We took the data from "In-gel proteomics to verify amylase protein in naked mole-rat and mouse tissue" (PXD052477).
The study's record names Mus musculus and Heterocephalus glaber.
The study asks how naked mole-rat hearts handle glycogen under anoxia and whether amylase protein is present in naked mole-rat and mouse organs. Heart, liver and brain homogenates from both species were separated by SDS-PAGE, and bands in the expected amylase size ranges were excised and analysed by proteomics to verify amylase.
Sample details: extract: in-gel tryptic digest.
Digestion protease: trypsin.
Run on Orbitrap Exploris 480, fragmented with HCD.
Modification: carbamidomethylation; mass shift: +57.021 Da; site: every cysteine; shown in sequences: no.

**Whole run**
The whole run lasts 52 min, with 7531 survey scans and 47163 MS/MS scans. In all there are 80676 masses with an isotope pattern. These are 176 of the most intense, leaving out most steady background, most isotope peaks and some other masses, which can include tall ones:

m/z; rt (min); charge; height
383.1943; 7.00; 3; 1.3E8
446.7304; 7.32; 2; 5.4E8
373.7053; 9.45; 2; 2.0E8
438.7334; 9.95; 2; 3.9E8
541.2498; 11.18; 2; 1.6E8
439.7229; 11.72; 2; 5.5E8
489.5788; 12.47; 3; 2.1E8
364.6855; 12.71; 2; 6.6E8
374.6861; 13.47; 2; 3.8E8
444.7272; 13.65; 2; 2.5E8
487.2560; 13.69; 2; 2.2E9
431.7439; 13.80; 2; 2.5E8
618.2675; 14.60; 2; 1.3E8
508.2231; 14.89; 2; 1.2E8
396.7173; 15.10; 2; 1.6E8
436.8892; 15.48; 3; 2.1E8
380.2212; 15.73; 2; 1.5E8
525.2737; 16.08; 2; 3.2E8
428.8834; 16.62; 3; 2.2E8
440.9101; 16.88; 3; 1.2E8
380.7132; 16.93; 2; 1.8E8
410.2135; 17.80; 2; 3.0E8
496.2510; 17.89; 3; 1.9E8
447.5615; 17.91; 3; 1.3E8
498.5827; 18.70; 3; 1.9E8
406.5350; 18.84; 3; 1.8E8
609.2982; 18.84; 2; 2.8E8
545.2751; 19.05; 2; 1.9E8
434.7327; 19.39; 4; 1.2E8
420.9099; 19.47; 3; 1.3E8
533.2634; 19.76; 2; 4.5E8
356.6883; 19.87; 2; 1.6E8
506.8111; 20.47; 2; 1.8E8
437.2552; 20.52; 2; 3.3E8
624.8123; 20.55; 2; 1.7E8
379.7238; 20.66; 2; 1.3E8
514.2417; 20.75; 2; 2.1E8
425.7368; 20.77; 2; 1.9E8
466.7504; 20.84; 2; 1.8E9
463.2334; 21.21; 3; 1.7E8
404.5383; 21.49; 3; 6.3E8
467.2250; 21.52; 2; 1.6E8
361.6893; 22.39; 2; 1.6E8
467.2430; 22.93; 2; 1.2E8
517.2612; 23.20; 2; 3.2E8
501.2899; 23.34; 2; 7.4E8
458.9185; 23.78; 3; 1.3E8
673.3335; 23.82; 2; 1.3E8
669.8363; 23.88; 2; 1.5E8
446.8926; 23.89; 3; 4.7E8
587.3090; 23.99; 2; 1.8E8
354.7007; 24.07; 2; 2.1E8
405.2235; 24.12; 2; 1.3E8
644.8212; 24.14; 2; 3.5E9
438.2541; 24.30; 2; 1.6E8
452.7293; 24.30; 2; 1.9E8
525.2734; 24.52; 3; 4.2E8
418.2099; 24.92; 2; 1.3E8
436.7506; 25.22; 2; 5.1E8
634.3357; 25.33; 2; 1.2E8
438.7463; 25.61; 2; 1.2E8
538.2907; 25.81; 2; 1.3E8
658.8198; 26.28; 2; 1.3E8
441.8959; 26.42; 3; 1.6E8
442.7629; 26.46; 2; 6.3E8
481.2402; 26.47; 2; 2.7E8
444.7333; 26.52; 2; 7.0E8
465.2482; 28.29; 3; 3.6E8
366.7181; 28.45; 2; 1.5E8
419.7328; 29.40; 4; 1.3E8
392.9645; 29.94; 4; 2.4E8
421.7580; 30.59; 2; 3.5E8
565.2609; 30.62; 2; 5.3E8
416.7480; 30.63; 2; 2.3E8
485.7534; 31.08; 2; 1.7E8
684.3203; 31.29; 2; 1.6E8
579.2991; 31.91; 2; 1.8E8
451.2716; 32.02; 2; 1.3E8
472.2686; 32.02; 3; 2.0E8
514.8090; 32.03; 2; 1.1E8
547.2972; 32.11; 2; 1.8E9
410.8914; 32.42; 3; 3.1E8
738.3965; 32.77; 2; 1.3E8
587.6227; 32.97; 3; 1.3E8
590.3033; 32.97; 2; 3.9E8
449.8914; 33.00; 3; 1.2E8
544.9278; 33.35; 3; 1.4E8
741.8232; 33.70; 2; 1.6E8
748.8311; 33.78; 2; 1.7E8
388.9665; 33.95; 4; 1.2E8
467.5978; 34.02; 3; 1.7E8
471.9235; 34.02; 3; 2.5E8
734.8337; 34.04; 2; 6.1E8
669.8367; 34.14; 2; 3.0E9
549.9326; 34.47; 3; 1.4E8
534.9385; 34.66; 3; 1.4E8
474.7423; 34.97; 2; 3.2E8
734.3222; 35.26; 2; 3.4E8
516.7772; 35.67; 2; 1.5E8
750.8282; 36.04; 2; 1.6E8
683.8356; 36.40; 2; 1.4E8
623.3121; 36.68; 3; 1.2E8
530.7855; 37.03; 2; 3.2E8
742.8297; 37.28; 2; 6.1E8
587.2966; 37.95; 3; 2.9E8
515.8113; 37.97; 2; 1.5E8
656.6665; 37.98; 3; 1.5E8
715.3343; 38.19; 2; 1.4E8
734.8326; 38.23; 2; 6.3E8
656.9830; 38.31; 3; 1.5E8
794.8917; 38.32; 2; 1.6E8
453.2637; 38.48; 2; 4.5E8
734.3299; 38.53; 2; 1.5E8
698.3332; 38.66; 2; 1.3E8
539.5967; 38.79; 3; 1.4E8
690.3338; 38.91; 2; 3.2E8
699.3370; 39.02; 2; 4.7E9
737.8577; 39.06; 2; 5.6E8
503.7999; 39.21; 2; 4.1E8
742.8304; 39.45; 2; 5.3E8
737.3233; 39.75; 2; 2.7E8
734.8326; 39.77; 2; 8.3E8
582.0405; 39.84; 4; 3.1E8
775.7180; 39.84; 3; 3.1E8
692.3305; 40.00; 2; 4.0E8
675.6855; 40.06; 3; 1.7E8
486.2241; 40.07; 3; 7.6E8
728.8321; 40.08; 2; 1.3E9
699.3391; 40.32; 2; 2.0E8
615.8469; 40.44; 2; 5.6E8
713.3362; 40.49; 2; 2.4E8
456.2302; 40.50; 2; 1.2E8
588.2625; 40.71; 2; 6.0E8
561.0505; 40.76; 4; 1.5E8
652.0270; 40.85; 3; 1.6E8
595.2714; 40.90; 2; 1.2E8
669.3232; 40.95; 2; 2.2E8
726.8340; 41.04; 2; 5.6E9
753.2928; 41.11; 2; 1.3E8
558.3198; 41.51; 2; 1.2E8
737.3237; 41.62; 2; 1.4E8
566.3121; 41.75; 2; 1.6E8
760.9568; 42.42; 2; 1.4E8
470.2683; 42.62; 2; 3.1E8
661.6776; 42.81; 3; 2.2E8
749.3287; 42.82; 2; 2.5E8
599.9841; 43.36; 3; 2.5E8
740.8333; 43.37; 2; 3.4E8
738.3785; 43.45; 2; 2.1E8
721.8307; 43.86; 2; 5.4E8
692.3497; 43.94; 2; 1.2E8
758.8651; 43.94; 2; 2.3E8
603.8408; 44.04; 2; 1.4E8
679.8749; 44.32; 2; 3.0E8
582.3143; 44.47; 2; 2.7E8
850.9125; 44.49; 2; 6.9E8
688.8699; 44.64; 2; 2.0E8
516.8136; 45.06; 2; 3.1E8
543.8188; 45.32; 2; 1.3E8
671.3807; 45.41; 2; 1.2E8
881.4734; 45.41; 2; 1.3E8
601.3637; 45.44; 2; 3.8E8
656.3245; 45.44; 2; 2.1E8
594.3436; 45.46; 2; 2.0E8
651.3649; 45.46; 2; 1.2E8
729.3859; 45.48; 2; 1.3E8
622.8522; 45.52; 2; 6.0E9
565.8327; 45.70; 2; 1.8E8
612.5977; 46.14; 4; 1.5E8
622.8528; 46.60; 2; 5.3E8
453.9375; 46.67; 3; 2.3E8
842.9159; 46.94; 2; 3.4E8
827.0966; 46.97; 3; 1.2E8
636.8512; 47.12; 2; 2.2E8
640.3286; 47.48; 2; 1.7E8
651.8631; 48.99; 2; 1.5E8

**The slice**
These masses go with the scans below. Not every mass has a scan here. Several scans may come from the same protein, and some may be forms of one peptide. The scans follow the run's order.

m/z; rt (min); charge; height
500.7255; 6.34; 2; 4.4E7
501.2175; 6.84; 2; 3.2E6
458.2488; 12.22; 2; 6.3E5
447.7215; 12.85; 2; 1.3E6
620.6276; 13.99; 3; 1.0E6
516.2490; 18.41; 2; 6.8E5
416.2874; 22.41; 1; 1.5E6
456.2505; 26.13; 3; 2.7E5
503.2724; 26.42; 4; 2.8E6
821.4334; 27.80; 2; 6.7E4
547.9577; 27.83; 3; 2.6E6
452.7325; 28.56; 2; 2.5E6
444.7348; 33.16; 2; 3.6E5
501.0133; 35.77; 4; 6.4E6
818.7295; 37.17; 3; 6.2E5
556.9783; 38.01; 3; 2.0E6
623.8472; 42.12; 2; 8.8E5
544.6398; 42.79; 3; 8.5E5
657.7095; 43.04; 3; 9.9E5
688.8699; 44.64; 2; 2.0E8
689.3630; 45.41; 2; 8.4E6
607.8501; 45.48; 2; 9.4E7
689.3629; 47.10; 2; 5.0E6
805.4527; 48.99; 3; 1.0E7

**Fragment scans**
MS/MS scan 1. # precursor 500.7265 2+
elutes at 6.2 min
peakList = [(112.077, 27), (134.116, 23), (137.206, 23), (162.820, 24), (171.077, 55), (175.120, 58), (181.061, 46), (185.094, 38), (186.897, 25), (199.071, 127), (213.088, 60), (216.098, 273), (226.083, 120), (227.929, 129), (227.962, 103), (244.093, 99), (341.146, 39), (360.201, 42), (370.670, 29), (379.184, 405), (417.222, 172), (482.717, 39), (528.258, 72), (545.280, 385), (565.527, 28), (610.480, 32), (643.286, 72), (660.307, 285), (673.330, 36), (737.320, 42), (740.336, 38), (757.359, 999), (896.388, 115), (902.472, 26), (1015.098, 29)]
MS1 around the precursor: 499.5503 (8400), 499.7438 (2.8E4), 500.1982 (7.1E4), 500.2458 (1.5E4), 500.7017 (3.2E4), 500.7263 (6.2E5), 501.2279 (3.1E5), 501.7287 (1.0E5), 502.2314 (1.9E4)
Ion assignments: 175.120 [y1+]; 185.094 [PD-CO internal]; 213.088 [PD internal]; 216.098 [a2+]; 226.083 [b2-H2O+]; 244.093 [b2+]; 341.146 [b3+]; 360.201 [y3+]; 370.670 [y7-NH3++]; 379.184 [y7++]; 417.222 [y4+]; 528.258 [y5-NH3+]; 545.280 [y5+]; 643.286 [y6-NH3+]; 660.307 [y6+]; 740.336 [y7-NH3+]; 757.359 [y7+]
First choice: NEPDQGGQR
ID confidence: 99%
Protein: 3-hydroxyacyl-CoA dehydrogenase type-2 (Hsd17b10, G5BAY5, Heterocephalus glaber)

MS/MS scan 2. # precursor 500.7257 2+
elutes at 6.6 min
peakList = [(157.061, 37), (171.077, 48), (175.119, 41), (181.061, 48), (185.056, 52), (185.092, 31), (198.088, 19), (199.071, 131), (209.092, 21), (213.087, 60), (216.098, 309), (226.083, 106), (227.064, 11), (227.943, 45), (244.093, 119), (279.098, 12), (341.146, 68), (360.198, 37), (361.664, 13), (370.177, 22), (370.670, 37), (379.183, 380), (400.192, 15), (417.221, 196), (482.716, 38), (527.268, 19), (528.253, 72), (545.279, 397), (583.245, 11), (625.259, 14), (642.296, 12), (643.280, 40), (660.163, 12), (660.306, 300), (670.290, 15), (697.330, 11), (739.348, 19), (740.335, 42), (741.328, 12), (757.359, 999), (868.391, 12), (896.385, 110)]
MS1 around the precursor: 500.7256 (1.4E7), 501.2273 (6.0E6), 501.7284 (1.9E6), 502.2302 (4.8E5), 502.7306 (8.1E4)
The same precursor as scan 1 and at about the same time. Shared peaks include that scan's b3+, y1+, y3+, y4+, y5+, y6+, y7+ and y7++.
Ion assignments: 175.119 [y1+]; 185.092 [PD-CO internal]; 213.087 [PD internal]; 216.098 [a2+]; 226.083 [b2-H2O+]; 227.064 [b2-NH3+]; 244.093 [b2+]; 341.146 [b3+]; 360.198 [y3+]; 370.177 [y7-H2O++]; 370.670 [y7-NH3++]; 379.183 [y7++]; 400.192 [y4-NH3+]; 417.221 [y4+]; 528.253 [y5-NH3+]; 545.279 [y5+]; 583.245 [PDQGGQ internal]; 642.296 [y6-H2O+]; 643.280 [y6-NH3+]; 660.306 [y6+]; 739.348 [y7-H2O+]; 740.335 [y7-NH3+]; 757.359 [y7+]; 868.391 [y8-H2O+]
First choice: NEPDQGGQR
ID confidence: 99%
Protein: 3-hydroxyacyl-CoA dehydrogenase type-2 (Hsd17b10, G5BAY5, Heterocephalus glaber)

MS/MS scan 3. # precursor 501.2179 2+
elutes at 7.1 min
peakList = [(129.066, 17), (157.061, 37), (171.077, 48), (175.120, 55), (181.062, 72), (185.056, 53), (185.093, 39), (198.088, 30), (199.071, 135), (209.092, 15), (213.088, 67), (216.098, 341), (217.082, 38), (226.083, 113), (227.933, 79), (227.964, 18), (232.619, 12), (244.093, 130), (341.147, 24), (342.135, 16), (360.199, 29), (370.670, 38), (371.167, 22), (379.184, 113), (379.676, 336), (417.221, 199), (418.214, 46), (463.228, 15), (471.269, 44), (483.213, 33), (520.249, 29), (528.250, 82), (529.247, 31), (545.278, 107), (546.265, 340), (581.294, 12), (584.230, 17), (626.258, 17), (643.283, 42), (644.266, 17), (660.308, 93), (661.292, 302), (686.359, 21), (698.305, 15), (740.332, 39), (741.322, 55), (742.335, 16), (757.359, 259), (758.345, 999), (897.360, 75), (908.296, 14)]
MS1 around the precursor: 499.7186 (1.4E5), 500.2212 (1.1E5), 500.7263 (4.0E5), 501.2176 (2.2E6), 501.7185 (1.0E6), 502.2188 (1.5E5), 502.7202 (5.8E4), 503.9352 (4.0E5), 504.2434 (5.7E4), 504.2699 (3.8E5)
Against scan 1, the neutral mass is about 0.98 Da heavier. The peaks in common include that scan's b2+, b3+, y1+, y3+ and y4+. Shifted by that mass, divided by the ion's charge: scan 1's y5+ to 546.265, y6+ to 661.292, y7+ to 758.345, y7++ to 379.676.
Ion assignments: 175.120 [y1+]; 185.093 [PD-CO internal]; 213.088 [PD internal]; 216.098 [a2+]; 226.083 [b2-H2O+]; 244.093 [b2+]; 341.147 [b3+]; 360.199 [y3+]; 370.670 [y7-H2O++]; 371.167 [y7-NH3++]; 379.676 [y7++]; 417.221 [y4+]; 546.265 [y5+]; 584.230 [PDQ[Deamidated]GGQ internal]; 643.283 [y6-H2O+]; 644.266 [y6-NH3+]; 661.292 [y6+]; 740.332 [y7-H2O+]; 741.322 [y7-NH3+]; 758.345 [y7+]
First choice: NEPDQ[Deamidated]GGQR
ID confidence: 90%
Protein: 3-hydroxyacyl-CoA dehydrogenase type-2 (Hsd17b10, G5BAY5, Heterocephalus glaber)

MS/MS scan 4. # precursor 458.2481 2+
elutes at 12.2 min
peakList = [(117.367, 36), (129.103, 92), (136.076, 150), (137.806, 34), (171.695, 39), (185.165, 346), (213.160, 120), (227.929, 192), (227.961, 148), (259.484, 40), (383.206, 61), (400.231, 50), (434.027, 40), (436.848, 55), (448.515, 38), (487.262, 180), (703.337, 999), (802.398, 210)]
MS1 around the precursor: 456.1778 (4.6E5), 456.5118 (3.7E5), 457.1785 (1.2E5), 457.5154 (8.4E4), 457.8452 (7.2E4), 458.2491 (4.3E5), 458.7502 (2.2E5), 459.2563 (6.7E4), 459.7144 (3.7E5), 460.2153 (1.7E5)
Ion assignments: 185.165 [a2+]; 213.160 [b2+]; 383.206 [y3-NH3+]; 400.231 [y3+]; 487.262 [y4+]; 703.337 [y6+]; 802.398 [y7+]
First choice: IVSESPQR
ID confidence: 98%
Protein: Acyl-CoA synthetase family member 3, mitochondrial (GW7_12433, G5API9, Heterocephalus glaber)

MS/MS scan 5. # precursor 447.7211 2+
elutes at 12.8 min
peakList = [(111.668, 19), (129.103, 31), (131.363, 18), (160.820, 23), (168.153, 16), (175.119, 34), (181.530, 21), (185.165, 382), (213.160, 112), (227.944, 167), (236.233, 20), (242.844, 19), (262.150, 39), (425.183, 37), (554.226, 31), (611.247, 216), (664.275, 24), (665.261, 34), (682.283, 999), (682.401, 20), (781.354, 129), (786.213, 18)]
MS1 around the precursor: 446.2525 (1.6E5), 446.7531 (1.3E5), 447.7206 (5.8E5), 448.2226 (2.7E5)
Ion assignments: 175.119 [y1+]; 185.165 [a2+]; 213.160 [b2+]; 262.150 [y2+]; 425.183 [y3+]; 554.226 [y4+]; 611.247 [y5+]; 664.275 [y6-H2O+]; 665.261 [y6-NH3+]; 682.283 [y6+]; 781.354 [y7+]
First choice: LVAGEM[Dioxidation]SR
ID confidence: 90%
Protein: 3-hydroxyacyl-CoA dehydrogenase type-2 (Hsd17b10, G5BAY5, Heterocephalus glaber)

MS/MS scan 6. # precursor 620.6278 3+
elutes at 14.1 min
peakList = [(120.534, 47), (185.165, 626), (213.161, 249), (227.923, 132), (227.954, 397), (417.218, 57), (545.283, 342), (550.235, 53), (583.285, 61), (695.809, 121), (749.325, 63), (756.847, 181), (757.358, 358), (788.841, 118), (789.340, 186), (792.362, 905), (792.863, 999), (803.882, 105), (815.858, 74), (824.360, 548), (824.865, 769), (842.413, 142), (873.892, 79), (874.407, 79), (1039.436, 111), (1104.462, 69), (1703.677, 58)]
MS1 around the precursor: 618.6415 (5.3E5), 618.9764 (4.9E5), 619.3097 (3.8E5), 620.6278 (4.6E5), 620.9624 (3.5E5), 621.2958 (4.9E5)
Compared with scan 1, the neutral mass is about 859.42 Da heavier. The peaks in common include that scan's y4+, y5+ and y7+.
Ion assignments: 185.165 [a2+]; 213.161 [b2+]; 417.218 [y4+]; 545.283 [y5+]; 695.809 [y12++]; 756.847 [y14-CH4SO++]; 757.358 [y7+]; 788.841 [y14++]; 789.340 [y14++ M+1]; 792.362 [y15-CH4SO++]; 792.863 [y15-CH4SO++ M+1]; 824.360 [y15++]; 824.865 [y15++ M+1]; 842.413 [b8-H2O+]; 873.892 [y16++]
First choice: LVAGEM[Oxidation]SRNEPDQGGQR
ID confidence: 90%
Protein: 3-hydroxyacyl-CoA dehydrogenase type-2 (Hsd17b10, G5BAY5, Heterocephalus glaber)

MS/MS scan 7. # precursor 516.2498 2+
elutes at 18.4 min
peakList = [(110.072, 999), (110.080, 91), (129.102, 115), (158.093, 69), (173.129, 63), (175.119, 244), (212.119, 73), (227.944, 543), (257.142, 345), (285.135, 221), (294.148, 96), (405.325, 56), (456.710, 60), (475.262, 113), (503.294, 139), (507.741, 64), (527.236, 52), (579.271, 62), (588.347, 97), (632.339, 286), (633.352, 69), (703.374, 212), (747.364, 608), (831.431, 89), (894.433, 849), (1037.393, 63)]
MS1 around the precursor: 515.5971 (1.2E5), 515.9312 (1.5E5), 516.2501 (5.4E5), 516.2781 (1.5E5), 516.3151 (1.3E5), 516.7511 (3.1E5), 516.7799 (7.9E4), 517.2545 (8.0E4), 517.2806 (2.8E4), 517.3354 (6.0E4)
Ion assignments: 110.072 [H immonium]; 158.093 [y1-NH3+]; 175.119 [y1+]; 257.142 [a2+]; 285.135 [b2+]; 503.294 [y4+]; 507.741 [prec-NH3++]; 632.339 [y5+]; 747.364 [y6+]; 894.433 [y7+]
First choice: HFDETINR
ID confidence: 99%
Protein: Dolichyl-diphosphooligosaccharide--protein glycosyltransferase subunit 1 (RPN1, A0A0P6JTX4, Heterocephalus glaber)

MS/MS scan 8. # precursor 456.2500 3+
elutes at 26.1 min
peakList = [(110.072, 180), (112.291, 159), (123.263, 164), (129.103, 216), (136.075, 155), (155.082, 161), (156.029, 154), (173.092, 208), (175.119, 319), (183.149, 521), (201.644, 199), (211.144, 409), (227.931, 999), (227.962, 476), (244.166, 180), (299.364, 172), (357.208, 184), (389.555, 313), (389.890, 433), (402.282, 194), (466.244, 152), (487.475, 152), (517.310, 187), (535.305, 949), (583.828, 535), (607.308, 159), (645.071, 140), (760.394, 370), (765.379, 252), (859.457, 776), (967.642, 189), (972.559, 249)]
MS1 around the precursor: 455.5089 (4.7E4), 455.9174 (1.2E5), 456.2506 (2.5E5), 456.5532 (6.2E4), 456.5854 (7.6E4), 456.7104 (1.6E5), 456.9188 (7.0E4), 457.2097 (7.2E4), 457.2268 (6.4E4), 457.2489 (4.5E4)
Ion assignments: 173.092 [a2+]; 175.119 [y1+]; 183.149 [PL-CO internal]; 201.644 [y3++]; 211.144 [PL internal]; 389.555 [y10+++]; 389.890 [y10+++ M+1]; 402.282 [y3+]; 517.310 [y4+]; 535.305 [y9++]; 583.828 [y10++]; 760.394 [y6+]; 859.457 [y7+]; 972.559 [y8+]
First choice: EAPPLVNEDVKR
ID confidence: 99%
Protein: Dolichyl-diphosphooligosaccharide--protein glycosyltransferase subunit 1 (RPN1, A0A0P6JTX4, Heterocephalus glaber)

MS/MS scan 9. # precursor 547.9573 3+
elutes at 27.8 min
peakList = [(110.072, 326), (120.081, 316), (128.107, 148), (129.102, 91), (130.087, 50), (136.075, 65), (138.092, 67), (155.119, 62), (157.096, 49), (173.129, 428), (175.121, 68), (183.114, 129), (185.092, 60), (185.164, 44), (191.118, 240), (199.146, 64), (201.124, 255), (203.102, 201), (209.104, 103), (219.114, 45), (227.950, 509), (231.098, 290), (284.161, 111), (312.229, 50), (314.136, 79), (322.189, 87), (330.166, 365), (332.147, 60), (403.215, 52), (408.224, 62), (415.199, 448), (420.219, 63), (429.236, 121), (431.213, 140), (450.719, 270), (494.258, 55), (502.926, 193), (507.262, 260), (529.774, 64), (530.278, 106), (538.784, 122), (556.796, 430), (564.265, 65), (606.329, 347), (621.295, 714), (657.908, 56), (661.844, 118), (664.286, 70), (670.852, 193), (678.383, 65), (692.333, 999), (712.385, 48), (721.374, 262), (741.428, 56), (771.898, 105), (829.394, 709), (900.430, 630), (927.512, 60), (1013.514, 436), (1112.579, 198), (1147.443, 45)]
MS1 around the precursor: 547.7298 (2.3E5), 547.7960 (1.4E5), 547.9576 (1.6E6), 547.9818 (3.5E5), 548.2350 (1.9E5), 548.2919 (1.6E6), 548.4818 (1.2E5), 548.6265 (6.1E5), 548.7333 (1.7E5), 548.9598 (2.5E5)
Ion assignments: 110.072 [H immonium]; 173.129 [a2+]; 175.121 [y1+]; 183.114 [b2-H2O+]; 185.092 [TT-H2O internal]; 199.146 [VV internal]; 201.124 [b2+]; 203.102 [TT internal]; 209.104 [AH internal]; 231.098 [TE internal]; 284.161 [b3-H2O+]; 312.229 [VVL internal]; 314.136 [TTE-H2O internal]; 322.189 [LAH internal]; 330.166 [TEV internal]; 332.147 [TTE internal]; 415.199 [y9++]; 429.236 [TEVV internal]; 431.213 [b4+]; 450.719 [y10++]; 530.278 [b5+]; 556.796 [y12++]; 606.329 [y13++]; 621.295 [y7+]; 661.844 [y14-H2O++]; 670.852 [y14++]; 692.333 [y8+]; 721.374 [y15++]; 771.898 [y16++]; 829.394 [y9+]; 900.430 [y10+]; 1013.514 [y11+]; 1112.579 [y12+]
First choice: VTTEVVLAHAGGGSTSR
ID confidence: 99%
Protein: Dolichyl-diphosphooligosaccharide--protein glycosyltransferase subunit 1 (RPN1, A0A0P6JTX4, Heterocephalus glaber)

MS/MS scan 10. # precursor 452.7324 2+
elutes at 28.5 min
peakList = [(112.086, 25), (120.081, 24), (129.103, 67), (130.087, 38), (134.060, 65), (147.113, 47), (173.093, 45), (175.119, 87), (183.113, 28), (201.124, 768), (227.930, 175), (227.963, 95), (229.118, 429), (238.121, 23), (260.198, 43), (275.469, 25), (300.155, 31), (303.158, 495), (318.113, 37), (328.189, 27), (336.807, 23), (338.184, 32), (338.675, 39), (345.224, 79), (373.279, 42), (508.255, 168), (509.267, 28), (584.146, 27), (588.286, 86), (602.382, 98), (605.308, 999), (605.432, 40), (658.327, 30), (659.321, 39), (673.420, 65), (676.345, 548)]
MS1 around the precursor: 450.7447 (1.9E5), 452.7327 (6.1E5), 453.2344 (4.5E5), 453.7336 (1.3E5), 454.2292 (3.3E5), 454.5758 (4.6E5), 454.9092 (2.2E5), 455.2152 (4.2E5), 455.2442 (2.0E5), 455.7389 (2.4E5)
Ion assignments: 112.086 [R-NH3 immonium]; 175.119 [y1+]; 201.124 [a2+]; 229.118 [b2+]; 300.155 [b3+]; 303.158 [y5++]; 318.113 [PM[Dioxidation]G internal]; 338.675 [y6++]; 345.224 [y3+]; 508.255 [y4+]; 588.286 [y5-NH3+]; 605.308 [y5+]; 659.321 [y6-NH3+]; 676.345 [y6+]
First choice: DLAPM[Dioxidation]GIR
ID confidence: 90%
Protein: 3-hydroxyacyl-CoA dehydrogenase type-2 (Hsd17b10, G5BAY5, Heterocephalus glaber)

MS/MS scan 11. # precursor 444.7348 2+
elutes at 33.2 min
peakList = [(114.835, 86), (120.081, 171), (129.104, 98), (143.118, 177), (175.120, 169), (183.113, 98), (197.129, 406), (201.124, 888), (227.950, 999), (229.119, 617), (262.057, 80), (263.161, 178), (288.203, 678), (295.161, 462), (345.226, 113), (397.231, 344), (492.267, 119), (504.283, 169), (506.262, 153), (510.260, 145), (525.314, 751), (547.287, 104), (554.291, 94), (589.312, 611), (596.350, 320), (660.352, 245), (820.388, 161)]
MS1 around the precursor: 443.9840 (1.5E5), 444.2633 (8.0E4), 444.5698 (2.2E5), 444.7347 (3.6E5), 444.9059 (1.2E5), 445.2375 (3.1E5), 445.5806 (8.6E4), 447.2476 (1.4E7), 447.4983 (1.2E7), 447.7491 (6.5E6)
Relative to scan 10, this peptide measures about 16.00 Da lighter. Recurring here: scan 10's b2+, y1+ and y3+. Moved by the same mass, divided by the ion's charge: that scan's y5+ to 589.312, y5++ to 295.161, y6+ to 660.352.
Ion assignments: 175.120 [y1+]; 201.124 [a2+]; 229.119 [b2+]; 263.161 [y5-CH4SO++]; 288.203 [y2+]; 295.161 [y5++]; 345.226 [y3+]; 525.314 [y5-CH4SO+]; 589.312 [y5+]; 596.350 [y6-CH4SO+]; 660.352 [y6+]
First choice: DLAPM[Oxidation]GIR
ID confidence: 99%
Protein: 3-hydroxyacyl-CoA dehydrogenase type-2 (Hsd17b10, G5BAY5, Heterocephalus glaber)

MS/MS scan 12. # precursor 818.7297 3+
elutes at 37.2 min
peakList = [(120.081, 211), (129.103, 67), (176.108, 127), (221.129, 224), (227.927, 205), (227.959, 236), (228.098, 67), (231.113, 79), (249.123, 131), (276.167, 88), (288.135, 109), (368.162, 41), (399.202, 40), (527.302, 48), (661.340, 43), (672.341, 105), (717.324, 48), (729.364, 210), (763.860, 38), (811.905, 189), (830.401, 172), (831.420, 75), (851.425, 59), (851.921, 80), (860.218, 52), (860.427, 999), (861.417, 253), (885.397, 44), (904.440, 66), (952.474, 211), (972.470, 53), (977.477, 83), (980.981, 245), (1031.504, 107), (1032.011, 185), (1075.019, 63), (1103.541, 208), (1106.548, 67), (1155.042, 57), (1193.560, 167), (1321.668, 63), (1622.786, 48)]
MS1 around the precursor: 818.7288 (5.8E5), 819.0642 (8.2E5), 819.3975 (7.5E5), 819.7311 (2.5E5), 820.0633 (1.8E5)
Ion assignments: 120.081 [F immonium]; 221.129 [a2+]; 231.113 [b2-H2O+]; 249.123 [b2+]; 288.135 [b3-H2O+]; 399.202 [PPGF internal]; 527.302 [PPGFK internal]; 661.340 [y12++]; 672.341 [y6+]; 717.324 [b8-H2O+]; 729.364 [y7+]; 811.905 [y15++]; 830.401 [y8+]; 851.425 [y16-H2O++]; 851.921 [y16-NH3++]; 860.427 [y16++]; 952.474 [y18++]; 972.470 [y19-NH3++]; 977.477 [y9+]; 980.981 [y19++]; 1031.504 [y20++]; 1032.011 [y20++ M+1]; 1075.019 [y21++]; 1103.541 [y22++]; 1193.560 [y11+]; 1321.668 [y12+]; 1622.786 [y15+]
First choice: FTGSTGPSPPGFKSEFTGPQNTGR
ID confidence: 99%
Protein: Store-operated calcium entry-associated regulatory factor (TMEM66, A0A0P6K1K6, Heterocephalus glaber)

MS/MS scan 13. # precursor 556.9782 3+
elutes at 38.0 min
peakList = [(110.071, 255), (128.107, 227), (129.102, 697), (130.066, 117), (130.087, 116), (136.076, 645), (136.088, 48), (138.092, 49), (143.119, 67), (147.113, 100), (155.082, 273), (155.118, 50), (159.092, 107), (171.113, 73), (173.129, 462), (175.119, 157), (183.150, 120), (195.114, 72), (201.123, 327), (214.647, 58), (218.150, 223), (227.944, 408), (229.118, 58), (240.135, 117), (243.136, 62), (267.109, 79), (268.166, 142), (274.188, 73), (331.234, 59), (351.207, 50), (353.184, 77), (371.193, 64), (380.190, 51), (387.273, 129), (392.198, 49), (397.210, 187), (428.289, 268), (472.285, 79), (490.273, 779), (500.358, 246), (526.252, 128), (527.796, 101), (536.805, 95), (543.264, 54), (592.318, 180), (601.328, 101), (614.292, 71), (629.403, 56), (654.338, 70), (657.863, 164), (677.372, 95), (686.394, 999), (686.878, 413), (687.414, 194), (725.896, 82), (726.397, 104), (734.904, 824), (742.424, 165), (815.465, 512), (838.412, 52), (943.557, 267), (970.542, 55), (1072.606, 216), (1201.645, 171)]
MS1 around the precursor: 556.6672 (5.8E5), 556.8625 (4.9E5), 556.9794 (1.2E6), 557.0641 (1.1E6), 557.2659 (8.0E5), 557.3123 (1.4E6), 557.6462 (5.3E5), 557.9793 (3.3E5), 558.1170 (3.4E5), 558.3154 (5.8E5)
Ion assignments: 173.129 [a2+]; 175.119 [y1+]; 201.123 [b2+]; 268.166 [PGL internal]; 274.188 [y2+]; 387.273 [y3+]; 397.210 [PGLE internal]; 472.285 [y8++]; 490.273 [y13+++]; 500.358 [y4+]; 526.252 [PGLEE internal]; 527.796 [y9-H2O++]; 536.805 [y9++]; 592.318 [y10-H2O++]; 601.328 [y10++]; 629.403 [y5+]; 657.863 [y11++]; 677.372 [y12-H2O++]; 725.896 [y13-H2O++]; 726.397 [y13-NH3++]; 734.904 [y13++]; 815.465 [y7+]; 943.557 [y8+]; 1072.606 [y9+]; 1201.645 [y10+]
First choice: VTPGLEEKEGELLVR
ID confidence: 99%
Protein: Acyl-CoA synthetase family member 3, mitochondrial (GW7_12433, G5API9, Heterocephalus glaber)

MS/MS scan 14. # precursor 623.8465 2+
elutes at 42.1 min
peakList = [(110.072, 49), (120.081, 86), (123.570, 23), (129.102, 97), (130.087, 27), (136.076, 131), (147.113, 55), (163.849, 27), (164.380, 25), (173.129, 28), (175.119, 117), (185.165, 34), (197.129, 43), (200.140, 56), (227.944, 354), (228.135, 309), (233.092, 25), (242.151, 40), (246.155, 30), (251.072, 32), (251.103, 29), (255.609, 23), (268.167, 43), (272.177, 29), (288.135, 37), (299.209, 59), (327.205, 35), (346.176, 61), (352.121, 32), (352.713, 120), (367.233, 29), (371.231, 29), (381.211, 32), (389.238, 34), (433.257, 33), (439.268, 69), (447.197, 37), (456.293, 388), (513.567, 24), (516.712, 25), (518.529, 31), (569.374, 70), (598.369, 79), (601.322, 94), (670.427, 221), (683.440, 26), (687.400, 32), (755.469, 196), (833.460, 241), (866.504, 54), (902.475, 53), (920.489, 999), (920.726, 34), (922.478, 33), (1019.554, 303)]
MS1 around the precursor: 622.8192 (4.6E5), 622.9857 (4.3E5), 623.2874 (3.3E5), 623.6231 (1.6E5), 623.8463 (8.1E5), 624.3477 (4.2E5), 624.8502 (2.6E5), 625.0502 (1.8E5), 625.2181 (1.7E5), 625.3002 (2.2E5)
Ion assignments: 175.119 [y1+]; 200.140 [a3+]; 228.135 [b3+]; 246.155 [y2+]; 299.209 [a4+]; 327.205 [b4+]; 439.268 [y4-NH3+]; 456.293 [y4+]; 569.374 [y5+]; 670.427 [y6+]; 833.460 [y7+]; 902.475 [y8-H2O+]; 920.489 [y8+]; 1019.554 [y9+]
First choice: GGIVSM[Dioxidation]TLPIAR
ID confidence: 90%
Protein: 3-hydroxyacyl-CoA dehydrogenase type-2 (Hsd17b10, G5BAY5, Heterocephalus glaber)

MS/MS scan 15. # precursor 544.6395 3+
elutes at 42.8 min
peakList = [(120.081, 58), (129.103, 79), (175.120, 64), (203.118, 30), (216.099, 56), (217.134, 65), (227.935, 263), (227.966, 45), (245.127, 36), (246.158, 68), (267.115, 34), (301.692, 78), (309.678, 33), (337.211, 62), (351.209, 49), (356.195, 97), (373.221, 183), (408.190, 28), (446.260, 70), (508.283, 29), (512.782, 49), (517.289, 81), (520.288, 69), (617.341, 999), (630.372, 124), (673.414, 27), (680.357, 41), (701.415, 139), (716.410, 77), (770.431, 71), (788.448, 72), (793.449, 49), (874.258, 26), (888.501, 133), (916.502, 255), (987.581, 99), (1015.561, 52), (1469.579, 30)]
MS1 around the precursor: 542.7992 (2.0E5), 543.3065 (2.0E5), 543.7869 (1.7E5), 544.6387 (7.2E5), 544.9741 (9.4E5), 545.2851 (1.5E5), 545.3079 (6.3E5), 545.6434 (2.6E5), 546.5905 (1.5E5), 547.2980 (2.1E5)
Ion assignments: 120.081 [F immonium]; 175.120 [y1+]; 216.099 [SQ internal]; 217.134 [PF-CO internal]; 245.127 [PF internal]; 351.209 [b6++]; 356.195 [y3-NH3+]; 373.221 [y3+]; 508.283 [b9++]; 517.289 [b4+]; 520.288 [y4+]; 617.341 [y5+]; 630.372 [b5+]; 673.414 [a6+]; 680.357 [y12-NH3++]; 701.415 [b6+]; 716.410 [y6+]; 770.431 [b7-H2O+]; 788.448 [b7+]; 888.501 [a8+]; 916.502 [b8+]; 987.581 [a9+]; 1015.561 [b9+]
First choice: VRNFLASQVPFPTR
ID confidence: 99%
Protein: 3-hydroxyacyl-CoA dehydrogenase type-2 (Hsd17b10, G5BAY5, Heterocephalus glaber)

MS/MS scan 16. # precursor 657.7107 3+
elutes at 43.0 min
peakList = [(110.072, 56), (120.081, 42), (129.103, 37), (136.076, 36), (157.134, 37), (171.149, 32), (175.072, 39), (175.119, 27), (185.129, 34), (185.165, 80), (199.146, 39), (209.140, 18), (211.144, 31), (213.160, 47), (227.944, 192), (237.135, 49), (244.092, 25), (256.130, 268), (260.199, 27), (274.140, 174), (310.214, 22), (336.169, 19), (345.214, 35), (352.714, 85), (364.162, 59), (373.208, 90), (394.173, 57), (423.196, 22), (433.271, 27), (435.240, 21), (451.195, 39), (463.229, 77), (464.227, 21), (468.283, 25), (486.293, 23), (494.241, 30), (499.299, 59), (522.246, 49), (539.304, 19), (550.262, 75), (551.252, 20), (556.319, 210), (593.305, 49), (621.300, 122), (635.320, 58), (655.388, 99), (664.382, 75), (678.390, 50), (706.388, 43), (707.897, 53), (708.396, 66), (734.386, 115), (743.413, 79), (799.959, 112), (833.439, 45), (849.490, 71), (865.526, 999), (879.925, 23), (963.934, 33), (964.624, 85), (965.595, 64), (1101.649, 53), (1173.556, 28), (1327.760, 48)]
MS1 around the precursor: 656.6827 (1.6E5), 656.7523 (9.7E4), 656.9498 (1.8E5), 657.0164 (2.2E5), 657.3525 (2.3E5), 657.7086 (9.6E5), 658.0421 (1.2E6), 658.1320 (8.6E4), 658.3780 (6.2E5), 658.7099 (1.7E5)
Ion assignments: 110.072 [H immonium]; 157.134 [LA-CO internal]; 171.149 [VV-CO internal]; 175.072 [b2+]; 175.119 [y1+]; 185.129 [LA internal]; 185.165 [VL-CO internal]; 199.146 [VV internal]; 209.140 [HV-CO internal]; 211.144 [PL internal]; 213.160 [VL internal]; 237.135 [HV internal]; 256.130 [b3-H2O+]; 274.140 [b3+]; 310.214 [VPL internal]; 345.214 [a4+]; 364.162 [PEH internal]; 373.208 [b4+]; 433.271 [y9++]; 451.195 [SPEH internal]; 463.229 [PEHV internal]; 468.283 [b5-H2O+]; 486.293 [b5+]; 499.299 [y5+]; 539.304 [y6-NH3+]; 556.319 [y6+]; 655.388 [y7+]; 664.382 [y13++]; 707.897 [y14++]; 708.396 [b14++]; 743.413 [y15++]; 799.959 [y16++]; 849.490 [y17++]; 865.526 [y9+]; 1101.649 [y11+]; 1327.760 [y13+]
First choice: SSVVLASPEHVPLVGPVAGR
ID confidence: 90%
Protein: Acyl-CoA synthetase family member 3, mitochondrial (GW7_12433, G5API9, Heterocephalus glaber)

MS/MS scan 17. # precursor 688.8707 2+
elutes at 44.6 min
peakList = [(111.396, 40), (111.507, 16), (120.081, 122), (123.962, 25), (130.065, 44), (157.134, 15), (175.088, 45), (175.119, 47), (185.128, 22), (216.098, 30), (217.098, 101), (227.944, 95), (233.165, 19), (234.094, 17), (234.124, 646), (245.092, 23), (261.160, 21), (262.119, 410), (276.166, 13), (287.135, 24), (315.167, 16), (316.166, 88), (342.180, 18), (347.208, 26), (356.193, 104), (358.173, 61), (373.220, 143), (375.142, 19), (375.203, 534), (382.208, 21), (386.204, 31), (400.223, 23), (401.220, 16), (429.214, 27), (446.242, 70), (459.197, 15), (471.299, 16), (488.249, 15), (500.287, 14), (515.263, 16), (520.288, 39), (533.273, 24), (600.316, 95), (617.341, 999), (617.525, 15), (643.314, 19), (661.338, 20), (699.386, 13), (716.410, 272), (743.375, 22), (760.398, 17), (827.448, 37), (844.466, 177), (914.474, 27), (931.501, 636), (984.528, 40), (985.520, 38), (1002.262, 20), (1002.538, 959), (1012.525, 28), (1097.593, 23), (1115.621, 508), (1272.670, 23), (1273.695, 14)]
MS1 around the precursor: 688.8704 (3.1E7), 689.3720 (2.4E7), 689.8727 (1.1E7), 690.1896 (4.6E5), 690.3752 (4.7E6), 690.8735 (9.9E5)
Relative to scan 15, the neutral mass is about 255.17 Da lighter. Recurring here: that scan's y1+, y3+, y4+, y5+ and y6+. Shifted by that mass: scan 15's b4+ to 262.119 (b2+ here), b5+ to 375.203 (b3+ here), b6+ to 446.242 (b4+ here), b7+ to 533.273 (b5+ here), b9+ to 760.398 (b7+ here).
Ion assignments: 120.081 [F immonium]; 157.134 [LA-CO internal]; 175.119 [y1+]; 185.128 [LA internal]; 216.098 [SQ internal]; 233.165 [FL-CO internal]; 234.124 [a2+]; 245.092 [b2-NH3+]; 261.160 [FL internal]; 262.119 [b2+]; 276.166 [y2+]; 287.135 [ASQ internal]; 315.167 [SQV internal]; 342.180 [PFP internal]; 347.208 [a3+]; 356.193 [y3-NH3+]; 358.173 [b3-NH3+]; 373.220 [y3+]; 375.203 [b3+]; 386.204 [ASQV internal]; 400.223 [LASQ internal]; 429.214 [b4-NH3+]; 446.242 [b4+]; 515.263 [b5-H2O+]; 520.288 [y4+]; 533.273 [b5+]; 600.316 [y5-NH3+]; 617.341 [y5+]; 643.314 [b6-H2O+]; 699.386 [y6-NH3+]; 716.410 [y6+]; 743.375 [b7-NH3+]; 760.398 [b7+]; 827.448 [y7-NH3+]; 844.466 [y7+]; 914.474 [y8-NH3+]; 931.501 [y8+]; 984.528 [y9-H2O+]; 985.520 [y9-NH3+]; 1002.538 [y9+]; 1115.621 [y10+]
First choice: NFLASQVPFPTR
ID confidence: 99%
Protein: 3-hydroxyacyl-CoA dehydrogenase type-2 (Hsd17b10, G5BAY5, Heterocephalus glaber)

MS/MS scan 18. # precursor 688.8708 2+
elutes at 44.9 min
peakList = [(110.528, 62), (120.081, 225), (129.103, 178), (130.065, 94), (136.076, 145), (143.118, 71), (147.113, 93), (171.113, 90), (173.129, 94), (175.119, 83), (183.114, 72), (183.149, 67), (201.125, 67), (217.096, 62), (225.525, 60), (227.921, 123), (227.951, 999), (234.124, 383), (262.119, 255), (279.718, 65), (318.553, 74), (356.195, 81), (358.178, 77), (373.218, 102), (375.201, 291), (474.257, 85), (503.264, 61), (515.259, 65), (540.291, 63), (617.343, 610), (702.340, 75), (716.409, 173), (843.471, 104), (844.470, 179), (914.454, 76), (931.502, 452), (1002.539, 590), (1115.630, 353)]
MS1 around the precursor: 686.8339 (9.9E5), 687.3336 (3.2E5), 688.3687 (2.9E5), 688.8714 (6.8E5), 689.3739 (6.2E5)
Same precursor as scan 17 and at about the same time. Shared peaks include scan 17's y1+, y3+, y5+, y6+, y7+, y8+, y9+ and y10+.
Ion assignments: 120.081 [F immonium]; 175.119 [y1+]; 234.124 [a2+]; 262.119 [b2+]; 356.195 [y3-NH3+]; 358.178 [b3-NH3+]; 373.218 [y3+]; 375.201 [b3+]; 503.264 [y4-NH3+]; 515.259 [b5-H2O+]; 617.343 [y5+]; 716.409 [y6+]; 844.470 [y7+]; 931.502 [y8+]; 1002.539 [y9+]; 1115.630 [y10+]
First choice: NFLASQVPFPTR
ID confidence: 99%
Protein: 3-hydroxyacyl-CoA dehydrogenase type-2 (Hsd17b10, G5BAY5, Heterocephalus glaber)

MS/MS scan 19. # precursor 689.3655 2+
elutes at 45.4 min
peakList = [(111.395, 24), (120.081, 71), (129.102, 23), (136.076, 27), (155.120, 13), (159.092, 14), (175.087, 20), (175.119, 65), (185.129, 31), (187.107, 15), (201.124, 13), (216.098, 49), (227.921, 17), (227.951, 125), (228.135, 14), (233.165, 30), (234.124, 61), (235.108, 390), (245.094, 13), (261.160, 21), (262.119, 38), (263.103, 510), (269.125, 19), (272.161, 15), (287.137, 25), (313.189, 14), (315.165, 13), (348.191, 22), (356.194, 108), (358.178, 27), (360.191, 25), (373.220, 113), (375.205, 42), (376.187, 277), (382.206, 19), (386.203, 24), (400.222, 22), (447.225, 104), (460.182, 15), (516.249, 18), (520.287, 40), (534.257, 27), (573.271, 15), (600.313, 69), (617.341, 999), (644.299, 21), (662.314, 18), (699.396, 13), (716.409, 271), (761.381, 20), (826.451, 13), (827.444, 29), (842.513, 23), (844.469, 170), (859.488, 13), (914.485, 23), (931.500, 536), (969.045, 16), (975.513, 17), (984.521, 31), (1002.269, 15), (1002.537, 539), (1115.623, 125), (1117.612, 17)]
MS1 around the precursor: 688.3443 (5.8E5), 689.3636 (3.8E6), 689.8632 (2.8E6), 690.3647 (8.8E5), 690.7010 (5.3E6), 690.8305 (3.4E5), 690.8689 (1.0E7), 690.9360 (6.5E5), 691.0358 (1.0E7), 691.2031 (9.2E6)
Relative to scan 18, the neutral mass is about 0.99 Da heavier. Shared peaks include that scan's y1+, y3+, y5+, y6+, y7+, y8+, y9+ and y10+. Moved by the same mass: that scan's b2+ to 263.103, b3+ to 376.187.
Ion assignments: 120.081 [F immonium]; 175.119 [y1+]; 185.129 [LA internal]; 216.098 [SQ internal]; 228.135 [QV internal]; 233.165 [FL-CO internal]; 235.108 [a2+]; 245.094 [b2-H2O+]; 261.160 [FL internal]; 263.103 [b2+]; 269.125 [ASQ-H2O internal]; 272.161 [LAS internal]; 287.137 [ASQ internal]; 315.165 [SQV internal]; 348.191 [a3+]; 356.194 [y3-NH3+]; 358.178 [b3-H2O+]; 373.220 [y3+]; 376.187 [b3+]; 386.203 [ASQV internal]; 400.222 [LASQ internal]; 447.225 [b4+]; 516.249 [b5-H2O+]; 520.287 [y4+]; 534.257 [b5+]; 600.313 [y5-NH3+]; 617.341 [y5+]; 644.299 [b6-H2O+]; 662.314 [b6+]; 716.409 [y6+]; 761.381 [b7+]; 826.451 [y7-H2O+]; 827.444 [y7-NH3+]; 844.469 [y7+]; 931.500 [y8+]; 984.521 [y9-H2O+]; 1002.537 [y9+]; 1115.623 [y10+]
First choice: N[Deamidated]FLASQVPFPTR
ID confidence: 99%
Protein: 3-hydroxyacyl-CoA dehydrogenase type-2 (Hsd17b10, G5BAY5, Heterocephalus glaber)

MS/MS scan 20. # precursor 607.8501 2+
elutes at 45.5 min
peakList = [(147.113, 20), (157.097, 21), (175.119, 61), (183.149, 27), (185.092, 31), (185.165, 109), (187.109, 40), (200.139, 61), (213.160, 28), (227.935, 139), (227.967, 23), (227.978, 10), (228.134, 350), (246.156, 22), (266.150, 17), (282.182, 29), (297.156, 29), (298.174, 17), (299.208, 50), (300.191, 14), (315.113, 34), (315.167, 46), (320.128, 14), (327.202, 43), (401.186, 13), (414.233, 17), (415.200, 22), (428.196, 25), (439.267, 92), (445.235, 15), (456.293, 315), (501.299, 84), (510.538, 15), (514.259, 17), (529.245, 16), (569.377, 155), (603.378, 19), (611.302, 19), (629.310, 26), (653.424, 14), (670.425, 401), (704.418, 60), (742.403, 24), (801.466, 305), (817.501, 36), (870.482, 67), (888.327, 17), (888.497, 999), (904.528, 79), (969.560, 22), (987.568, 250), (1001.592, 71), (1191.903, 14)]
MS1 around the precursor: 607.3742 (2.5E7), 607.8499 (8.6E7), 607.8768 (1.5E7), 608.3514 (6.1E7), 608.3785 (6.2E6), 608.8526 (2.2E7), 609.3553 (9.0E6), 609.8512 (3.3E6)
Compared with scan 14, this peptide measures about 31.99 Da lighter. The peaks in common include that scan's b3+, b4+, y1+, y2+, y4+, y5+ and y6+. Moved by the same mass: that scan's y7+ to 801.466, y8+ to 888.497, y9+ to 987.568.
Ion assignments: 175.119 [y1+]; 185.165 [IV-CO internal]; 187.109 [VS internal]; 200.139 [a3+]; 213.160 [IV internal]; 228.134 [b3+]; 246.156 [y2+]; 282.182 [PIA internal]; 299.208 [a4+]; 300.191 [IVS internal]; 320.128 [SMT internal]; 327.202 [b4+]; 414.233 [b5+]; 439.267 [y4-NH3+]; 456.293 [y4+]; 569.377 [y5+]; 670.425 [y6+]; 801.466 [y7+]; 870.482 [y8-H2O+]; 888.497 [y8+]; 987.568 [y9+]
First choice: GGIVSMTLPIAR
ID confidence: 99%
Protein: 3-hydroxyacyl-CoA dehydrogenase type-2 (Hsd17b10, G5BAY5, Heterocephalus glaber)

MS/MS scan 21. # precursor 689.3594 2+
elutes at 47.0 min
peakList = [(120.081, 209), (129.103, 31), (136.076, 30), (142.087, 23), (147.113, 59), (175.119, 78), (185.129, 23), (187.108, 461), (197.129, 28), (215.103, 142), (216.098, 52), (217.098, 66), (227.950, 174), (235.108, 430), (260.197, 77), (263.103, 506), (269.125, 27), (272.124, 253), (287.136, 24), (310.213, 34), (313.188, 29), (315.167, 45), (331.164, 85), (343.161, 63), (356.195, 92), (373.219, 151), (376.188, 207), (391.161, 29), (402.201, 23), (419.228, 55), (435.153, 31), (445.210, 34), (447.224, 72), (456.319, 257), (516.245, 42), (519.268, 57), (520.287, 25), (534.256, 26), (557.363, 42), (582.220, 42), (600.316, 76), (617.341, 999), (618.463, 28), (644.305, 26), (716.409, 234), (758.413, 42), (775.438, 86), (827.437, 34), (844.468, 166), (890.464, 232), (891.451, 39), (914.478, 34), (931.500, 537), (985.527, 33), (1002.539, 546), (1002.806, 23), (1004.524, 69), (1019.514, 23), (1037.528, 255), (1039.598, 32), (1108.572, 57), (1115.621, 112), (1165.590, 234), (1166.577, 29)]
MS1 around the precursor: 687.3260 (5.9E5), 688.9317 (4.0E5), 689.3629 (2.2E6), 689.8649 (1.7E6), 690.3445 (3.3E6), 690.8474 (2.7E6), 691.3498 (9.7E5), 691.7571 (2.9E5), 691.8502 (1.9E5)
Same precursor as scan 19, but 2 min later. Shared peaks include scan 19's y3+, y4+, y5+, y6+, y7+, y8+, y9+ and y10+.
Ion assignments: 120.081 [F immonium]; 175.119 [y1+]; 185.129 [LA internal]; 197.129 [VP internal]; 216.098 [SQ internal]; 235.108 [a2+]; 263.103 [b2+]; 269.125 [ASQ-H2O internal]; 287.136 [ASQ internal]; 315.167 [SQV internal]; 356.195 [y3-NH3+]; 373.219 [y3+]; 376.188 [b3+]; 419.228 [a4+]; 447.224 [b4+]; 516.245 [b5-H2O+]; 520.287 [y4+]; 534.256 [b5+]; 600.316 [y5-NH3+]; 617.341 [y5+]; 644.305 [b6-H2O+]; 716.409 [y6+]; 827.437 [y7-NH3+]; 844.468 [y7+]; 914.478 [y8-NH3+]; 931.500 [y8+]; 1002.539 [y9+]; 1115.621 [y10+]
First choice: N[Deamidated]FLASQVPFPTR
ID confidence: 90%
Protein: 3-hydroxyacyl-CoA dehydrogenase type-2 (Hsd17b10, G5BAY5, Heterocephalus glaber)

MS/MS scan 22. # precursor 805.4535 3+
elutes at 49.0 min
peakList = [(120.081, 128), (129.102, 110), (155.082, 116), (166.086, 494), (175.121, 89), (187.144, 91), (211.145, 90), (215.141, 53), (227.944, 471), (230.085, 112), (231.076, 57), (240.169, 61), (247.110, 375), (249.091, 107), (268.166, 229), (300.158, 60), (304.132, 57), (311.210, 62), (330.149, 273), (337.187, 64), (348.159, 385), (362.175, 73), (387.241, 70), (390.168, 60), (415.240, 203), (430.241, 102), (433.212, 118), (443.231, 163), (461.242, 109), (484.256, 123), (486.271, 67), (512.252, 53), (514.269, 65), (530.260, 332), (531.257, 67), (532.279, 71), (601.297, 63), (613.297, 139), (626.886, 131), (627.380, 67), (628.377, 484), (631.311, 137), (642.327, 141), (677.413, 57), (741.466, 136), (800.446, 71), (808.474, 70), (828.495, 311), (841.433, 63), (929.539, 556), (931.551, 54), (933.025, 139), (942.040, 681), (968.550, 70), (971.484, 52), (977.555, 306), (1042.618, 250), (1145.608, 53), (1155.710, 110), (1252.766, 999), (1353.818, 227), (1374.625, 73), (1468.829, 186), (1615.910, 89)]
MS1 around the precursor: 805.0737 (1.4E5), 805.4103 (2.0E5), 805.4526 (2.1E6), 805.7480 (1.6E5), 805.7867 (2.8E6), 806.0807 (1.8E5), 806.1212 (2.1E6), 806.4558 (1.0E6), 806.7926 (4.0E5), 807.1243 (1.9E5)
Ion assignments: 120.081 [F immonium]; 155.082 [PG internal]; 175.121 [y1+]; 187.144 [TI-CO internal]; 211.145 [PL internal]; 215.141 [TI internal]; 247.110 [b2+]; 249.091 [M[Oxidation]T internal]; 268.166 [PGL internal]; 330.149 [b3-H2O+]; 348.159 [b3+]; 362.175 [M[Oxidation]TI internal]; 433.212 [M[Oxidation]TIA internal]; 443.231 [b4-H2O+]; 461.242 [b4+]; 514.269 [b5-H2O+]; 530.260 [PGLFD internal]; 532.279 [b5+]; 626.886 [y11++]; 628.377 [y5+]; 631.311 [PGLFDT internal]; 677.413 [y12++]; 741.466 [y6+]; 828.495 [y7+]; 929.539 [y8+]; 933.025 [y17-H2O++]; 942.040 [y17++]; 968.550 [y18-H2O++]; 977.555 [y18++]; 1042.618 [y9+]; 1155.710 [y10+]; 1252.766 [y11+]; 1353.818 [y12+]; 1468.829 [y13+]; 1615.910 [y14+]
First choice: VM[Oxidation]TIAPGLFDTPLLTSLPEKVR
ID confidence: 99%
Protein: 3-hydroxyacyl-CoA dehydrogenase type-2 (Hsd17b10, G5BAY5, Heterocephalus glaber)

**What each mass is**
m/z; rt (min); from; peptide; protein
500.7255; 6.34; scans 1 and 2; NEPDQGGQR; Hsd17b10
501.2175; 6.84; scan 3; NEPDQ[Deamidated]GGQR; Hsd17b10
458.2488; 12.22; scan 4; IVSESPQR; Acyl-CoA synthetase family member 3, mitochondrial (G5API9)
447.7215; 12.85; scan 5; LVAGEM[Dioxidation]SR; Hsd17b10
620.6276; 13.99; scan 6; LVAGEM[Oxidation]SRNEPDQGGQR; Hsd17b10
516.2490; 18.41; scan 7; HFDETINR; RPN1
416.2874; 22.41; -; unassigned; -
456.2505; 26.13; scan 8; EAPPLVNEDVKR; RPN1
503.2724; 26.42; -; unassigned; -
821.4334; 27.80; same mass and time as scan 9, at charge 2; VTTEVVLAHAGGGSTSR; RPN1
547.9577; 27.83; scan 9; VTTEVVLAHAGGGSTSR; RPN1
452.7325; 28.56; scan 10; DLAPM[Dioxidation]GIR; Hsd17b10
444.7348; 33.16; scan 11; DLAPM[Oxidation]GIR; Hsd17b10
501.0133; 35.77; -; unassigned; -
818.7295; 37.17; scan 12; FTGSTGPSPPGFKSEFTGPQNTGR; TMEM66
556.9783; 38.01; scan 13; VTPGLEEKEGELLVR; Acyl-CoA synthetase family member 3, mitochondrial (G5API9)
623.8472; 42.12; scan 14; GGIVSM[Dioxidation]TLPIAR; Hsd17b10
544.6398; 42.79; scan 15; VRNFLASQVPFPTR; Hsd17b10
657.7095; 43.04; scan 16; SSVVLASPEHVPLVGPVAGR; Acyl-CoA synthetase family member 3, mitochondrial (G5API9)
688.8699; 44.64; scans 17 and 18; NFLASQVPFPTR; Hsd17b10
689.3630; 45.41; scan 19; N[Deamidated]FLASQVPFPTR; Hsd17b10
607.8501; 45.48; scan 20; GGIVSMTLPIAR; Hsd17b10
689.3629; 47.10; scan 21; N[Deamidated]FLASQVPFPTR; Hsd17b10
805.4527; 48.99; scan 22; VM[Oxidation]TIAPGLFDTPLLTSLPEKVR; Hsd17b10

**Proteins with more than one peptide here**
- Scans 1, 2, 3, 5, 6, 10, 11, 14, 15, 17, 18, 19, 20, 21 and 22: 8 peptides of 3-hydroxyacyl-CoA dehydrogenase type-2 (Hsd17b10, G5BAY5, Heterocephalus glaber). These scans cover residues 131-147 and 173-226 of its 261 residues.
- Scans 4, 13 and 16: 3 peptides of Acyl-CoA synthetase family member 3, mitochondrial (GW7_12433, G5API9, Heterocephalus glaber). These scans cover residues 143-162, 541-548 and 566-580 of its 793 residues.
- Scans 7, 8 and 9: 3 peptides of Dolichyl-diphosphooligosaccharide--protein glycosyltransferase subunit 1 (RPN1, A0A0P6JTX4, Heterocephalus glaber). These scans cover residues 27-38, 49-65 and 495-502 of its 607 residues.